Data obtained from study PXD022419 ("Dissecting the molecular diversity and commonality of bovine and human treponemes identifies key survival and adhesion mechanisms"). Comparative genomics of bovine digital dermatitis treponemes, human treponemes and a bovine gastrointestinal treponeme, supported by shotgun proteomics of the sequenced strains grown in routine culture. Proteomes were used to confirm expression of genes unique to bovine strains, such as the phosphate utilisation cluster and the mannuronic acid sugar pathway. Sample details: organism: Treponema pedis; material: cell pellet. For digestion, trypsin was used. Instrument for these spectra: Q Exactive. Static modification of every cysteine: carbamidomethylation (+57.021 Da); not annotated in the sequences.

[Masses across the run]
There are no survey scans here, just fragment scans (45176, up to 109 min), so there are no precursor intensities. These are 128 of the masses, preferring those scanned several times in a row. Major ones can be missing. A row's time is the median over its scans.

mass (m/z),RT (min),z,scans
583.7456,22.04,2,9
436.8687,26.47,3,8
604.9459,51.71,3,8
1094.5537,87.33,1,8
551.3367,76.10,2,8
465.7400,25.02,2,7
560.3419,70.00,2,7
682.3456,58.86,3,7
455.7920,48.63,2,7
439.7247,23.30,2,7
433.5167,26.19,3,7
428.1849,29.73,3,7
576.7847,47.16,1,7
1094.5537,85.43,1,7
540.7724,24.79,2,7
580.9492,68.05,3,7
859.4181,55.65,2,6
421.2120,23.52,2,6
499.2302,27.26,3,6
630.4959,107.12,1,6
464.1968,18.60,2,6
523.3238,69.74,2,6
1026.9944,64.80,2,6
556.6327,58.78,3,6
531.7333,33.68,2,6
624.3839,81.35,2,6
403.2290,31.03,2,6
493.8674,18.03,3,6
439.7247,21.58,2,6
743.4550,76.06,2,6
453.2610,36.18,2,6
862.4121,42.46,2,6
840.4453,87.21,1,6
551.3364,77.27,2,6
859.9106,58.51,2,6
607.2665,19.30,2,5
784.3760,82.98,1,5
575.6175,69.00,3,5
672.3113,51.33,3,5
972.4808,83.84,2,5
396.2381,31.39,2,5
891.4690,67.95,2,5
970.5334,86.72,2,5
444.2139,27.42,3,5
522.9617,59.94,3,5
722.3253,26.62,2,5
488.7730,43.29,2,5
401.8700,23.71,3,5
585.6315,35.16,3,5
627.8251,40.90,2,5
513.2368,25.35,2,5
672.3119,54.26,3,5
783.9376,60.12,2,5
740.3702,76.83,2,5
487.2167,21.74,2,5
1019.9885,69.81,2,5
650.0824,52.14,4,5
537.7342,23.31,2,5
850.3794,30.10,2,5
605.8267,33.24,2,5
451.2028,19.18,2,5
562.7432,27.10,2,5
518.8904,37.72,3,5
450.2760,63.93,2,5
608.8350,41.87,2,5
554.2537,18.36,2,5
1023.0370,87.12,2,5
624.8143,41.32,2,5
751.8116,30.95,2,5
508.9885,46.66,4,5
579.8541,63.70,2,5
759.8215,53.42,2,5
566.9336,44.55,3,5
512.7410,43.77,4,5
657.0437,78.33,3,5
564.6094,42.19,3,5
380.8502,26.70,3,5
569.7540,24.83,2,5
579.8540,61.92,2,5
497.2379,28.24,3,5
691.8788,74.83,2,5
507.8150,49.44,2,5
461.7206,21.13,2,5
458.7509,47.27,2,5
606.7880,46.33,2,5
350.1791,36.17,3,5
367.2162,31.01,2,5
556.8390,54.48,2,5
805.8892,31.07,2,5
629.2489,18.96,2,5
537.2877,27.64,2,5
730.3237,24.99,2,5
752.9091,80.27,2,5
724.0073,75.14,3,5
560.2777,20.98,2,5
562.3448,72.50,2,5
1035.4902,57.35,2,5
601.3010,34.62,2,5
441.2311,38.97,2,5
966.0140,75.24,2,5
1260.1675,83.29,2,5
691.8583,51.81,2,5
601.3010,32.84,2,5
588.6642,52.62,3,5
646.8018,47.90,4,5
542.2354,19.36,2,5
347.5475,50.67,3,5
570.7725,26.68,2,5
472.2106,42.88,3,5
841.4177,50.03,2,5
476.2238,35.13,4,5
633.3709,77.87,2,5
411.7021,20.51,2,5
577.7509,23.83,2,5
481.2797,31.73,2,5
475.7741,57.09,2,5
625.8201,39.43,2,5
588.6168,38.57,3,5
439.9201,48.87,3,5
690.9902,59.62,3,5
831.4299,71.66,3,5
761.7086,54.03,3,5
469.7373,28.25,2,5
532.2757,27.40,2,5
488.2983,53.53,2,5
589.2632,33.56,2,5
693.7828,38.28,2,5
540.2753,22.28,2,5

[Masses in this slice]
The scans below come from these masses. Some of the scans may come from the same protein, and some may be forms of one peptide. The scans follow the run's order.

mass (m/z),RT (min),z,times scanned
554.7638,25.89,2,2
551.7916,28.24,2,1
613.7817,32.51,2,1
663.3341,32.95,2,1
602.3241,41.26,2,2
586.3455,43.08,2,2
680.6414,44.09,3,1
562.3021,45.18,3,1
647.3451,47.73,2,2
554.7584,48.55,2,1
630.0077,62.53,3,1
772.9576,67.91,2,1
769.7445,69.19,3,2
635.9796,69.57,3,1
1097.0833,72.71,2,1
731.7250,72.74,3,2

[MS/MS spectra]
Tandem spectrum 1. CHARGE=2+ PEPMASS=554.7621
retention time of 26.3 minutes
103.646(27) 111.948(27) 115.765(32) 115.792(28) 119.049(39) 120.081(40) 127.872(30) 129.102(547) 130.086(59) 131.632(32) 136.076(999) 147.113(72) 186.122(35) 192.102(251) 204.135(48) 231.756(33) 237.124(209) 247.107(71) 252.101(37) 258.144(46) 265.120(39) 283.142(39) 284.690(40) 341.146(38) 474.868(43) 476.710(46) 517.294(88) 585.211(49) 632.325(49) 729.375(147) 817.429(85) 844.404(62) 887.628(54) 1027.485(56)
ID: YTDPDGAELK [very high, 99%]
Source protein: D-alanine--D-alanine ligase (ddl, S5ZV66, Treponema pedis)
Fragment annotation: y1-H2O (129.102) | y1-NH3 (130.086) | imm. Y (136.076) | y1 (147.113) | a2 (237.124) | b2-H2O (247.107) | b2 (265.120) | int. PDGA (341.146) | y5 (517.294) | y6 (632.325) | y7 (729.375) | y8 (844.404)

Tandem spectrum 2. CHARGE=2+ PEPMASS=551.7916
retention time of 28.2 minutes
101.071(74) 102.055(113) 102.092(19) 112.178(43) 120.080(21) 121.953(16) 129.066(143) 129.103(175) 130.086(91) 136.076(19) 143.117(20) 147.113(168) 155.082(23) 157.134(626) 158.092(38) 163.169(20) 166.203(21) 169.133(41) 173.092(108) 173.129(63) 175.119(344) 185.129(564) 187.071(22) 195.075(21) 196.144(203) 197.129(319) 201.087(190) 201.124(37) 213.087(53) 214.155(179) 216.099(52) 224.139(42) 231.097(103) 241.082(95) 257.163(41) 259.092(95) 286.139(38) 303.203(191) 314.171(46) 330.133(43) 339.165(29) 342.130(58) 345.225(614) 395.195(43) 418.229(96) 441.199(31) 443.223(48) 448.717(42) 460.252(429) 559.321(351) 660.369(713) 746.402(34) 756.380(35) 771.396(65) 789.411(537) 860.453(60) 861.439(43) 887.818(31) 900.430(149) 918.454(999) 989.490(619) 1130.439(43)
ID: IAEETVDAVR [very high, 99%]
Source protein: Uncharacterized protein (TPE_0832, S5ZYW6, Treponema pedis)
Fragment annotation: imm. E (102.055) | a2 (157.134) | y1-NH3 (158.092) | int. AE-CO (173.092) | int. TV-CO (173.129) | y1 (175.119) | b2 (185.129) | int. DA (187.071) | int. AE (201.087) | int. TV (201.124) | int. ET-H2O (213.087) | int. ET (231.097) | int. EE-H2O (241.082) | y2-NH3 (257.163) | int. EE (259.092) | int. VDA (286.139) | b3 (314.171) | y3 (345.225) | y4-NH3 (443.223) | y4 (460.252) | y5 (559.321) | y6 (660.369) | y7-H2O (771.396) | y7 (789.411) | y8 (918.454) | y9 (989.490)

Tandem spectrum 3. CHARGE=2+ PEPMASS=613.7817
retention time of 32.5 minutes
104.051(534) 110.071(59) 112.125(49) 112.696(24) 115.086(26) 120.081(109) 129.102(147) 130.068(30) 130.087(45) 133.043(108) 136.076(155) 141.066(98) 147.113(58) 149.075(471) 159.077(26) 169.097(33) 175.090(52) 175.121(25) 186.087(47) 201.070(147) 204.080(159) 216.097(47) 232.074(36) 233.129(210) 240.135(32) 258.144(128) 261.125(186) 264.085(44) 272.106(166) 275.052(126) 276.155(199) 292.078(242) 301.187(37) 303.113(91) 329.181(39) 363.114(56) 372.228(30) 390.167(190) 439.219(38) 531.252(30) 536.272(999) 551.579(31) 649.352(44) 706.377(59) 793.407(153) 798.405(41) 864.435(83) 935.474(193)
ID: MCAASGLPYEK [very high, 99%]
Source protein: D-alanine--D-alanine ligase (ddl, S5ZV66, Treponema pedis)
Fragment annotation: imm. M (104.051) | y1-H2O (129.102) | y1-NH3 (130.087) | imm. C(cam) (133.043) | imm. Y (136.076) | int. AS-H2O (141.066) | y1 (147.113) | int. AS (159.077) | int. CA-CO (204.080) | int. ASG (216.097) | int. CA (232.074) | int. PY-CO (233.129) | y2-H2O (258.144) | int. PY (261.125) | a2 (264.085) | y2 (276.155) | b2 (292.078) | int. CAA (303.113) | int. ASGL (329.181) | b3 (363.114) | int. PYE (390.167) | y3 (439.219) | y4 (536.272) | y5 (649.352) | y6 (706.377) | y7 (793.407) | y8 (864.435) | y9 (935.474)

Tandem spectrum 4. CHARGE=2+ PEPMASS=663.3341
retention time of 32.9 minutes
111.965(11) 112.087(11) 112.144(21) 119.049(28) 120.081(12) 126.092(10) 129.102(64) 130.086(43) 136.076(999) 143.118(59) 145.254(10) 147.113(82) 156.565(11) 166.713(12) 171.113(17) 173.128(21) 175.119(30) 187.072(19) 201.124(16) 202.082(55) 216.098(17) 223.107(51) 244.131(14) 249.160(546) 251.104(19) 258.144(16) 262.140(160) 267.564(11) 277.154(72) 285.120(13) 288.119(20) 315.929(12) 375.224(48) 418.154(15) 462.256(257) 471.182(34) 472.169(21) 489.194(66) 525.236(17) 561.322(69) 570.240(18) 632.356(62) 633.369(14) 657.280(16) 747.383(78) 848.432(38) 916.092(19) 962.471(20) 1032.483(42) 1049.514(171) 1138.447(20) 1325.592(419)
ID: LYSNTDAVSIDK [very high, 99%]
Source protein: Uncharacterized protein (TPE_0832, S5ZYW6, Treponema pedis)
Fragment annotation: y1-H2O (129.102) | y1-NH3 (130.086) | imm. Y (136.076) | int. AV-CO (143.118) | y1 (147.113) | int. AV (171.113) | int. SI-CO (173.128) | int. DA (187.072) | int. SI (201.124) | int. SN (202.082) | int. NT (216.098) | int. YS-CO (223.107) | y2-H2O (244.131) | a2 (249.160) | int. YS (251.104) | int. AVS (258.144) | y2 (262.140) | b2 (277.154) | int. TDA (288.119) | y3 (375.224) | int. SNTD (418.154) | y4 (462.256) | y5 (561.322) | y6 (632.356) | y7 (747.383) | y8 (848.432) | y9 (962.471) | y10-NH3 (1032.483) | y10 (1049.514)

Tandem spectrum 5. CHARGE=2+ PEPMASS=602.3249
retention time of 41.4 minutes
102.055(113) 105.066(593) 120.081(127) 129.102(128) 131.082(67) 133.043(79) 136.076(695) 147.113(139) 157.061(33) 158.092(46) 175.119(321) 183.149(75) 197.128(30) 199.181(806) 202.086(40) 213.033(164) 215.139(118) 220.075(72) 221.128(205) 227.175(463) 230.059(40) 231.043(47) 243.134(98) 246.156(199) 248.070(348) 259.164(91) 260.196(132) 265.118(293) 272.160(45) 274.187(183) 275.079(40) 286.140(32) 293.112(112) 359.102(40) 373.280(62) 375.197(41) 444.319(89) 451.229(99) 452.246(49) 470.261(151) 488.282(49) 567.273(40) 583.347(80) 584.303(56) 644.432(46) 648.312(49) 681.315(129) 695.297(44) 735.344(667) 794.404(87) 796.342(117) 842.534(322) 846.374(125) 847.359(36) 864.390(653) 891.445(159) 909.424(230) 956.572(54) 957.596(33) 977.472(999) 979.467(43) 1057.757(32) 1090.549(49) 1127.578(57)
ID: ILIESCIEAR [very high, 99%]
Source protein: D-alanine--D-alanine ligase (ddl, S5ZV66, Treponema pedis)
Fragment annotation: imm. E (102.055) | imm. C(cam) (133.043) | y1-NH3 (158.092) | y1 (175.119) | a2 (199.181) | int. IE-CO (215.139) | int. SC-CO (220.075) | b2 (227.175) | int. SC-H2O (230.059) | int. IE (243.134) | y2 (246.156) | int. SC (248.070) | y3 (375.197) | y4 (488.282) | y5 (648.312) | y6 (735.344) | y7-H2O (846.374) | y7-NH3 (847.359) | y7 (864.390) | y8 (977.472) | y9 (1090.549)

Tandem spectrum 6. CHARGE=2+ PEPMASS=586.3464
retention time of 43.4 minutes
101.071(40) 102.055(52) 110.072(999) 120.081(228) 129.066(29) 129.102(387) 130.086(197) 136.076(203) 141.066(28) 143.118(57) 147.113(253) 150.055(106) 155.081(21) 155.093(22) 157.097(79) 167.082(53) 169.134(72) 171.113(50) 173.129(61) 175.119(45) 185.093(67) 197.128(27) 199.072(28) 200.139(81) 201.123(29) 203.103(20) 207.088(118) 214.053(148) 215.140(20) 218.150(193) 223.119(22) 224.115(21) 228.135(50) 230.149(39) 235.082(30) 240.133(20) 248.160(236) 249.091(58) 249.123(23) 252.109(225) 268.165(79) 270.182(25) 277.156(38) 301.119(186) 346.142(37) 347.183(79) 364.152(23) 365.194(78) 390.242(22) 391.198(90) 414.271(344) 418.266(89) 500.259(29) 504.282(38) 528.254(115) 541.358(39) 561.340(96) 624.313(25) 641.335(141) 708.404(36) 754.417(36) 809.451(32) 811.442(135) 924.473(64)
ID: HNLYLIGITK [very high, 99%]
Source protein: D-alanine--D-alanine ligase (ddl, S5ZV66, Treponema pedis)
Fragment annotation: imm. H (110.072) | y1-H2O (129.102) | y1-NH3 (130.086) | imm. Y (136.076) | int. IG-CO (143.118) | y1 (147.113) | int. IG (171.113) | int. IT-H2O (197.128) | int. NL-CO (200.139) | int. IT (215.140) | a2 (224.115) | int. NL (228.135) | y2-H2O (230.149) | b2-NH3 (235.082) | y2 (248.160) | b2 (252.109) | int. LY (277.156) | b3-H2O (347.183) | b3 (365.194) | int. LYL (390.242) | int. NLY (391.198) | y4 (418.266) | a4 (500.259) | b9-H2O^2+ (504.282) | b4 (528.254) | b5-NH3 (624.313) | b5 (641.335) | b6 (754.417) | b7 (811.442)
Probable second peptide in the scan: TM(ox)DTFFPVAK (2+), giving y2 (218.150) | b2 (249.091) | y4 (414.271) | y5 (561.340) | y6 (708.404) | y7 (809.451)

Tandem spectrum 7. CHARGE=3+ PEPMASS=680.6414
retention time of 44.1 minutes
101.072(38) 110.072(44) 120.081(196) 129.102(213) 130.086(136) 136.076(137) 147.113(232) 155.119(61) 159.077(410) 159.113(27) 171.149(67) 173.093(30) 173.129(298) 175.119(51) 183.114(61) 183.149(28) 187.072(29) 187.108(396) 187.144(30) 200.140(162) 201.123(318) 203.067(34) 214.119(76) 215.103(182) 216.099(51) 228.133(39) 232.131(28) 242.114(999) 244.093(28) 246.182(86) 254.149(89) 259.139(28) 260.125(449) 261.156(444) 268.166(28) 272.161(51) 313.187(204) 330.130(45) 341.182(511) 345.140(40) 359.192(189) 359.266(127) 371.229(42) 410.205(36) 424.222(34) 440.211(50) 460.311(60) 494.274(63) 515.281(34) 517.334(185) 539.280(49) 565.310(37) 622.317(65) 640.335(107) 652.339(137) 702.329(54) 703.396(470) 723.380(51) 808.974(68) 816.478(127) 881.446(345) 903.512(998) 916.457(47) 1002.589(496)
ID: DVDSPCGNQSVSAASAAFTR [high, 90%]
Source protein: Uncharacterized protein (TPE_0832, S5ZYW6, Treponema pedis)
Fragment annotation: imm. Q (101.072) | imm. F (120.081) | y1 (175.119) | a2 (187.108) | b2 (215.103) | y2-NH3 (259.139) | b3 (330.130) | y4 (494.274) | y5 (565.310) | y6 (652.339) | y7 (723.380) | y9 (881.446)
Probable second peptide in the scan: SATVVSIGEGTLVK (2+), giving y1 (147.113) | b2 (159.077) | y2 (246.182) | b3 (260.125) | b4 (359.192) | y3 (359.266) | y4 (460.311) | y5 (517.334) | y7 (703.396) | y8 (816.478) | y9 (903.512) | y10 (1002.589)

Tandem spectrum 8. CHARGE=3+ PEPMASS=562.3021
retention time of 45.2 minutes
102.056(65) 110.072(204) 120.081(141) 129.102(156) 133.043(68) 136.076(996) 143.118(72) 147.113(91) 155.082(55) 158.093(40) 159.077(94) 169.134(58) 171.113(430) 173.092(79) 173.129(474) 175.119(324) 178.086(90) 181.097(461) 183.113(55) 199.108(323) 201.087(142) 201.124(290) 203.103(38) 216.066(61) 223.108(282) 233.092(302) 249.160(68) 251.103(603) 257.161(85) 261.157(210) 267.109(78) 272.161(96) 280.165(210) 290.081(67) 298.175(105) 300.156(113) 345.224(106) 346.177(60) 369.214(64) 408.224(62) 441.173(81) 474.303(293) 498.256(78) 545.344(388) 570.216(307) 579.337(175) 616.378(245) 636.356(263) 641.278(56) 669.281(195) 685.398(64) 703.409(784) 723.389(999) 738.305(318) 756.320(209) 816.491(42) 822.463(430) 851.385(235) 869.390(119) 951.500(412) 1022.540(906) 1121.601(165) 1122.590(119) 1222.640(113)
ID: SSEHEVSLISAASIVR [very high, 99%]
Source protein: D-alanine--D-alanine ligase (ddl, S5ZV66, Treponema pedis)
Fragment annotation: imm. E (102.056) | imm. H (110.072) | y1-NH3 (158.093) | y1 (175.119) | y2-NH3 (257.161) | int. ISA (272.161) | b4 (441.173) | y4 (474.303) | y5 (545.344) | b5 (570.216) | y6 (616.378) | b6 (669.281) | y7-H2O (685.398) | y7 (703.409) | b7-H2O (738.305) | b7 (756.320) | y8 (816.491) | b8-H2O (851.385)
Probable second peptide in the scan: YSLPTVAEVSGPHGLR (3+), giving b2 (251.103) | y3 (345.224) | y5 (579.337) | y6 (636.356) | y7 (723.389) | y8 (822.463) | y9 (951.500) | y10 (1022.540) | y11 (1121.601)

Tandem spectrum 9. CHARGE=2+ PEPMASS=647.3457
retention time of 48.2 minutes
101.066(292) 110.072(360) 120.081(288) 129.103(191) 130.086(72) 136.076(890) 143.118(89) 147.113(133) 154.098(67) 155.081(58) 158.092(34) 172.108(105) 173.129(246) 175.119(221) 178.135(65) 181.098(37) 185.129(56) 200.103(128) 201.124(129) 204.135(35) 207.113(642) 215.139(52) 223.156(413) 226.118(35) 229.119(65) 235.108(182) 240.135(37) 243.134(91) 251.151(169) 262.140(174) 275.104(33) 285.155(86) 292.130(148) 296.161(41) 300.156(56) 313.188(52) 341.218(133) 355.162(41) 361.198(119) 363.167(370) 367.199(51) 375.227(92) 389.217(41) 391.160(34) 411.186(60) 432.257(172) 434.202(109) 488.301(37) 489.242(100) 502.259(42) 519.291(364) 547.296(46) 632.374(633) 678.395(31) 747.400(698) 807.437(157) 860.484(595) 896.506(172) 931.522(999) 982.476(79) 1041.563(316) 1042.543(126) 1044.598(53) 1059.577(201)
ID: AYQALDLSGLSR [very high, 99%]
Source protein: D-alanine--D-alanine ligase (ddl, S5ZV66, Treponema pedis)
Fragment annotation: imm. Y (136.076) | y1-NH3 (158.092) | int. QA-CO (172.108) | int. LS-CO (173.129) | y1 (175.119) | int. AL (185.129) | int. QA (200.103) | int. LS (201.124) | a2 (207.113) | int. LD (229.119) | b2 (235.108) | int. YQ (292.130) | int. ALD (300.156) | int. QAL (313.188) | b3 (363.167) | y4 (432.257) | b4 (434.202) | y5-NH3 (502.259) | y5 (519.291) | y6 (632.374) | y7 (747.400) | y8 (860.484) | y9 (931.522) | y10-H2O (1041.563) | y10 (1059.577)
Probable second peptide in the scan: HIQSVIEILDK (2+), giving y1 (147.113) | b2 (251.151) | y2 (262.140) | y3 (375.227) | b6 (678.395) | b7 (807.437) | y9 (1044.598)

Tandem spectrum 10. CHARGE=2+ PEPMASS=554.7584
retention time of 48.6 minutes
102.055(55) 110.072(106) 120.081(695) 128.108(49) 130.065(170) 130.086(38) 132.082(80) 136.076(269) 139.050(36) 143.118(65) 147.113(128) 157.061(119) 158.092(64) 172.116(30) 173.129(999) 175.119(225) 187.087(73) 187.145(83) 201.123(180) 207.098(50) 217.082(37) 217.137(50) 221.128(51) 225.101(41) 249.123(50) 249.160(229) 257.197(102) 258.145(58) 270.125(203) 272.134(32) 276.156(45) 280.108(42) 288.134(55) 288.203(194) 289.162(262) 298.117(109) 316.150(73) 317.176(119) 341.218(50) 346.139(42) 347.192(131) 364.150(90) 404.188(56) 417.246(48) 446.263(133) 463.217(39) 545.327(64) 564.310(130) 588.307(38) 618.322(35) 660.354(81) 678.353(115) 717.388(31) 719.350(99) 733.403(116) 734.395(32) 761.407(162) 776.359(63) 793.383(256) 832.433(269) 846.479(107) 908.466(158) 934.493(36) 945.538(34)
ID: EWDNFEIR [very high, 99%]
Source protein: D-alanine--D-alanine ligase (ddl, S5ZV66, Treponema pedis)
Fragment annotation: a1 (102.055) | imm. F (120.081) | y1-NH3 (158.092) | y1 (175.119) | a2 (288.134) | y2 (288.203) | b2-H2O (298.117) | y3 (417.246) | y4 (564.310) | y5-H2O (660.354) | y5 (678.353) | y6-NH3 (776.359) | y6 (793.383)
Probable second peptide in the scan: SLFTDVVAEK (2+), giving y1 (147.113) | b2 (201.123) | y2 (276.156) | y3 (347.192) | y4 (446.263) | y5 (545.327) | y7 (761.407) | y8 (908.466)

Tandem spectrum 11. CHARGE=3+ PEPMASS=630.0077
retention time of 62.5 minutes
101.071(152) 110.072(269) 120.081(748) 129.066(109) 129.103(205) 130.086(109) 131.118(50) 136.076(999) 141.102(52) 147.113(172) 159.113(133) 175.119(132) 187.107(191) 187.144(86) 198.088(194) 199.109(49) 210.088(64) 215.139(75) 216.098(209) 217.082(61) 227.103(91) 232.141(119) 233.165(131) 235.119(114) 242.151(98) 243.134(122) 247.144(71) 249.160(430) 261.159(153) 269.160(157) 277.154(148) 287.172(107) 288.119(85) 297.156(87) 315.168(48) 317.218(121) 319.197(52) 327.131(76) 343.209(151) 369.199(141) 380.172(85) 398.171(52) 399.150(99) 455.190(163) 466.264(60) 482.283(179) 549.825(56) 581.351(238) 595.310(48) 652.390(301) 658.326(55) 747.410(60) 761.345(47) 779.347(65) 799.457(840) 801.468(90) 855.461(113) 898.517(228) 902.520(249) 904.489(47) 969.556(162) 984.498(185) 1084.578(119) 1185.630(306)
ID: AGSVFLQTDAVFAVLHGR [very high, 99%]
Source protein: D-alanine--D-alanine ligase (ddl, S5ZV66, Treponema pedis)
Fragment annotation: a2 (101.071) | imm. H (110.072) | imm. F (120.081) | b2 (129.066) | int. SV-CO (159.113) | y1 (175.119) | int. SV (187.107) | b3-H2O (198.088) | b3 (216.098) | int. TD (217.082) | y2 (232.141) | int. FL-CO (233.165) | int. LQ (242.151) | int. VF (247.144) | int. FL (261.159) | a4 (287.172) | int. TDA (288.119) | b4-H2O (297.156) | b4 (315.168) | y3 (369.199) | y4 (482.283) | y5 (581.351) | y6 (652.390) | y7 (799.457) | y8 (898.517) | y9 (969.556) | y11 (1185.630)
Probable second peptide in the scan: YLEFLEFTAK (2+), giving y1 (147.113) | b2 (277.154) | y3 (319.197) | y4 (466.264) | y5 (595.310) | y7 (855.461) | y8 (984.498)

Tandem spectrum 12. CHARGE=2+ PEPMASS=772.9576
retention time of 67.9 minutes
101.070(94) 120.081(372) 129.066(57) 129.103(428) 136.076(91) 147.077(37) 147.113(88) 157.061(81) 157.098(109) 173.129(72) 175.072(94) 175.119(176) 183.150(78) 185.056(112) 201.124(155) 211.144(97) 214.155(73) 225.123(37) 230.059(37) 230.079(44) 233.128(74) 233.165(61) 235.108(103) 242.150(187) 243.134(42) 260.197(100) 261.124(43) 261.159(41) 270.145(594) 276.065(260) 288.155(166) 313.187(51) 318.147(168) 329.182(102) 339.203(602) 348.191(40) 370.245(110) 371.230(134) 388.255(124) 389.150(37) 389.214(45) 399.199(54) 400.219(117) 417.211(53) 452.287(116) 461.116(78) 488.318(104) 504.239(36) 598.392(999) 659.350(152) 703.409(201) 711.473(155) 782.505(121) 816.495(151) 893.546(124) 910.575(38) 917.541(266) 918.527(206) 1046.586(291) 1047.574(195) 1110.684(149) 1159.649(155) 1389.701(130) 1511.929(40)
ID: SSLFSLQALPLQLK [very high, 99%]
Source protein: Uncharacterized protein (TPE_0832, S5ZYW6, Treponema pedis)
Fragment annotation: imm. Q (101.070) | imm. F (120.081) | y1-H2O (129.103) | a2 (147.077) | y1 (147.113) | b2-H2O (157.061) | b2 (175.072) | y2 (260.197) | b3-H2O (270.145) | b3 (288.155) | int. LQA (313.187) | int. SLQ (329.182) | int. PLQ (339.203) | int. SLF (348.191) | y3-H2O (370.245) | y3-NH3 (371.230) | y3 (388.255) | int. SLQA (400.219) | b4-H2O (417.211) | int. LPLQ (452.287) | b5-H2O (504.239) | y5 (598.392) | y6 (711.473) | y7 (782.505) | y8-NH3 (893.546) | y8 (910.575) | y10 (1110.684)

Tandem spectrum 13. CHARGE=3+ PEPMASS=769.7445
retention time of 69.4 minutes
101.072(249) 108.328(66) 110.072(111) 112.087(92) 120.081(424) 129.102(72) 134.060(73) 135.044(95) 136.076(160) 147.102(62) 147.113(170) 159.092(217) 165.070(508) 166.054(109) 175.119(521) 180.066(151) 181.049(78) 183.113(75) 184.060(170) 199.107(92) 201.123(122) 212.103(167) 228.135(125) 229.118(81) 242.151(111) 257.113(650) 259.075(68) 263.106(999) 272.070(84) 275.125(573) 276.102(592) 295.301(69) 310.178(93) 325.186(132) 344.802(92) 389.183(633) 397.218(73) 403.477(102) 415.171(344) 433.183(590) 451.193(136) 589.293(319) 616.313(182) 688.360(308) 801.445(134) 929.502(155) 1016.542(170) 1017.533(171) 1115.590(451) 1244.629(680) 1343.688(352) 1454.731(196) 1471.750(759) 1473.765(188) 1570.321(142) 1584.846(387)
ID: unknown

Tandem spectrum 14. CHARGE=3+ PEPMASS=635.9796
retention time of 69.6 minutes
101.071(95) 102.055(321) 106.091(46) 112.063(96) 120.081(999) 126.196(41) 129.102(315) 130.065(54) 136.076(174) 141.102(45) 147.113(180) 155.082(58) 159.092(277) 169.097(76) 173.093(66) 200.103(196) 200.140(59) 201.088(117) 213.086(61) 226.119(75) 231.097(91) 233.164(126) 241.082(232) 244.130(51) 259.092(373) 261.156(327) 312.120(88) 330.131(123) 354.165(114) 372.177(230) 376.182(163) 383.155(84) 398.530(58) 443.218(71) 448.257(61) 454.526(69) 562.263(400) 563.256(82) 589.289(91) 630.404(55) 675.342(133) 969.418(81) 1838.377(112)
ID: EELIAQAEEAFLWDNK [high, 90%]
Source protein: D-alanine--D-alanine ligase (ddl, S5ZV66, Treponema pedis)
Fragment annotation: imm. Q (101.071) | a1 (102.055) | imm. F (120.081) | y1-H2O (129.102) | y1 (147.113) | imm. W (159.092) | int. AE-CO (173.093) | int. AQ (200.103) | int. AE (201.088) | a2 (231.097) | b2-H2O (241.082) | y2-NH3 (244.130) | b2 (259.092) | y2 (261.156) | int. AEE-H2O (312.120) | int. AEE (330.131) | b3-H2O (354.165) | b3 (372.177) | y3 (376.182) | y4 (562.263) | y5 (675.342)

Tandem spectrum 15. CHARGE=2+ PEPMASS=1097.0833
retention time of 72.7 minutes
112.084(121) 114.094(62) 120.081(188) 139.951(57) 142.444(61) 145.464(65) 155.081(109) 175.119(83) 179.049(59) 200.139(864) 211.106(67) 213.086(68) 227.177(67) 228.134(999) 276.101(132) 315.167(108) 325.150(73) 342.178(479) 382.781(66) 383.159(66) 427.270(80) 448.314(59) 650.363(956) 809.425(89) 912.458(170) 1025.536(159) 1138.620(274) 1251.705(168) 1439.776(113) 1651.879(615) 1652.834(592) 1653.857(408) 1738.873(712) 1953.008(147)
ID: NINISPDTSIIIFDGAAYLR [very high, 99%]
Source protein: Uncharacterized protein (TPE_0832, S5ZYW6, Treponema pedis)
Fragment annotation: imm. F (120.081) | y1 (175.119) | a2 (200.139) | b2-NH3 (211.106) | int. PD (213.086) | int. II (227.177) | b2 (228.134) | int. NIS (315.167) | b3-NH3 (325.150) | b3 (342.178) | y6 (650.363) | y8 (912.458) | y9 (1025.536) | y10 (1138.620) | y11 (1251.705) | y13 (1439.776) | y15 (1651.879) | b16-H2O (1653.857) | y16 (1738.873)

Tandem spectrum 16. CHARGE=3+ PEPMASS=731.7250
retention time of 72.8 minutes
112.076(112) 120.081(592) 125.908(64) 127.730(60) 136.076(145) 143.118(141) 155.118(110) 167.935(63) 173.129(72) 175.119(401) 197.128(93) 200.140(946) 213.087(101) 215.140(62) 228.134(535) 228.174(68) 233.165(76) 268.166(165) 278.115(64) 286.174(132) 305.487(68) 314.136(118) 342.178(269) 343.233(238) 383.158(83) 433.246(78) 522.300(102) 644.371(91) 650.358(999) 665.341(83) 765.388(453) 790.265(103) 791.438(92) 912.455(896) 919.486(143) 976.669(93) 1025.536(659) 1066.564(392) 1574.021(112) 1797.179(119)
Same neutral mass as scan 15, at another charge and at about the same time. Recurring here: that scan's b2, b3, y1, y6, y8 and y9.
ID: NINISPDTSIIIFDGAAYLR [high, 90%]
Source protein: Uncharacterized protein (TPE_0832, S5ZYW6, Treponema pedis)
Fragment annotation: imm. F (120.081) | imm. Y (136.076) | y1 (175.119) | a2 (200.140) | int. PD (213.087) | b2 (228.134) | int. PDT (314.136) | b3 (342.178) | y4 (522.300) | y6 (650.358) | y7 (765.388) | y8 (912.455) | y9 (1025.536)

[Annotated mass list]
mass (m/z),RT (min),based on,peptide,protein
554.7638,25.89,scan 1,YTDPDGAELK,ddl
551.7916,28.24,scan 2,IAEETVDAVR,Uncharacterized protein (S5ZYW6)
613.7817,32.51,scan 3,MCAASGLPYEK,ddl
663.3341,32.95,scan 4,LYSNTDAVSIDK,Uncharacterized protein (S5ZYW6)
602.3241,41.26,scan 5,ILIESCIEAR,ddl
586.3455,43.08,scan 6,HNLYLIGITK,ddl
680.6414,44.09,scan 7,DVDSPCGNQSVSAASAAFTR,Uncharacterized protein (S5ZYW6)
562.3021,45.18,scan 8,SSEHEVSLISAASIVR,ddl
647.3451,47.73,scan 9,AYQALDLSGLSR,ddl
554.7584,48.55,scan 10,EWDNFEIR,ddl
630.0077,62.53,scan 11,AGSVFLQTDAVFAVLHGR,ddl
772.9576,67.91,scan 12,SSLFSLQALPLQLK,Uncharacterized protein (S5ZYW6)
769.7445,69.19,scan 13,no label,-
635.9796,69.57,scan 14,EELIAQAEEAFLWDNK,ddl
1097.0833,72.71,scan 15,NINISPDTSIIIFDGAAYLR,Uncharacterized protein (S5ZYW6)
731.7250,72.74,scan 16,NINISPDTSIIIFDGAAYLR,Uncharacterized protein (S5ZYW6)

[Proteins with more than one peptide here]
- Scans 1, 3, 5, 6, 8, 9, 10, 11 and 14: 9 peptides of D-alanine--D-alanine ligase (ddl, S5ZV66, Treponema pedis). These scans cover residues 13-28, 34-43, 90-107, 163-170, 205-230, 263-272, 292-303 and 335-345 of its 370 residues.
- Scans 2, 4, 7, 12, 15 and 16: 5 peptides of Uncharacterized protein (TPE_0832, S5ZYW6, Treponema pedis). These scans cover residues 52-97 and 131-160 of its 213 residues.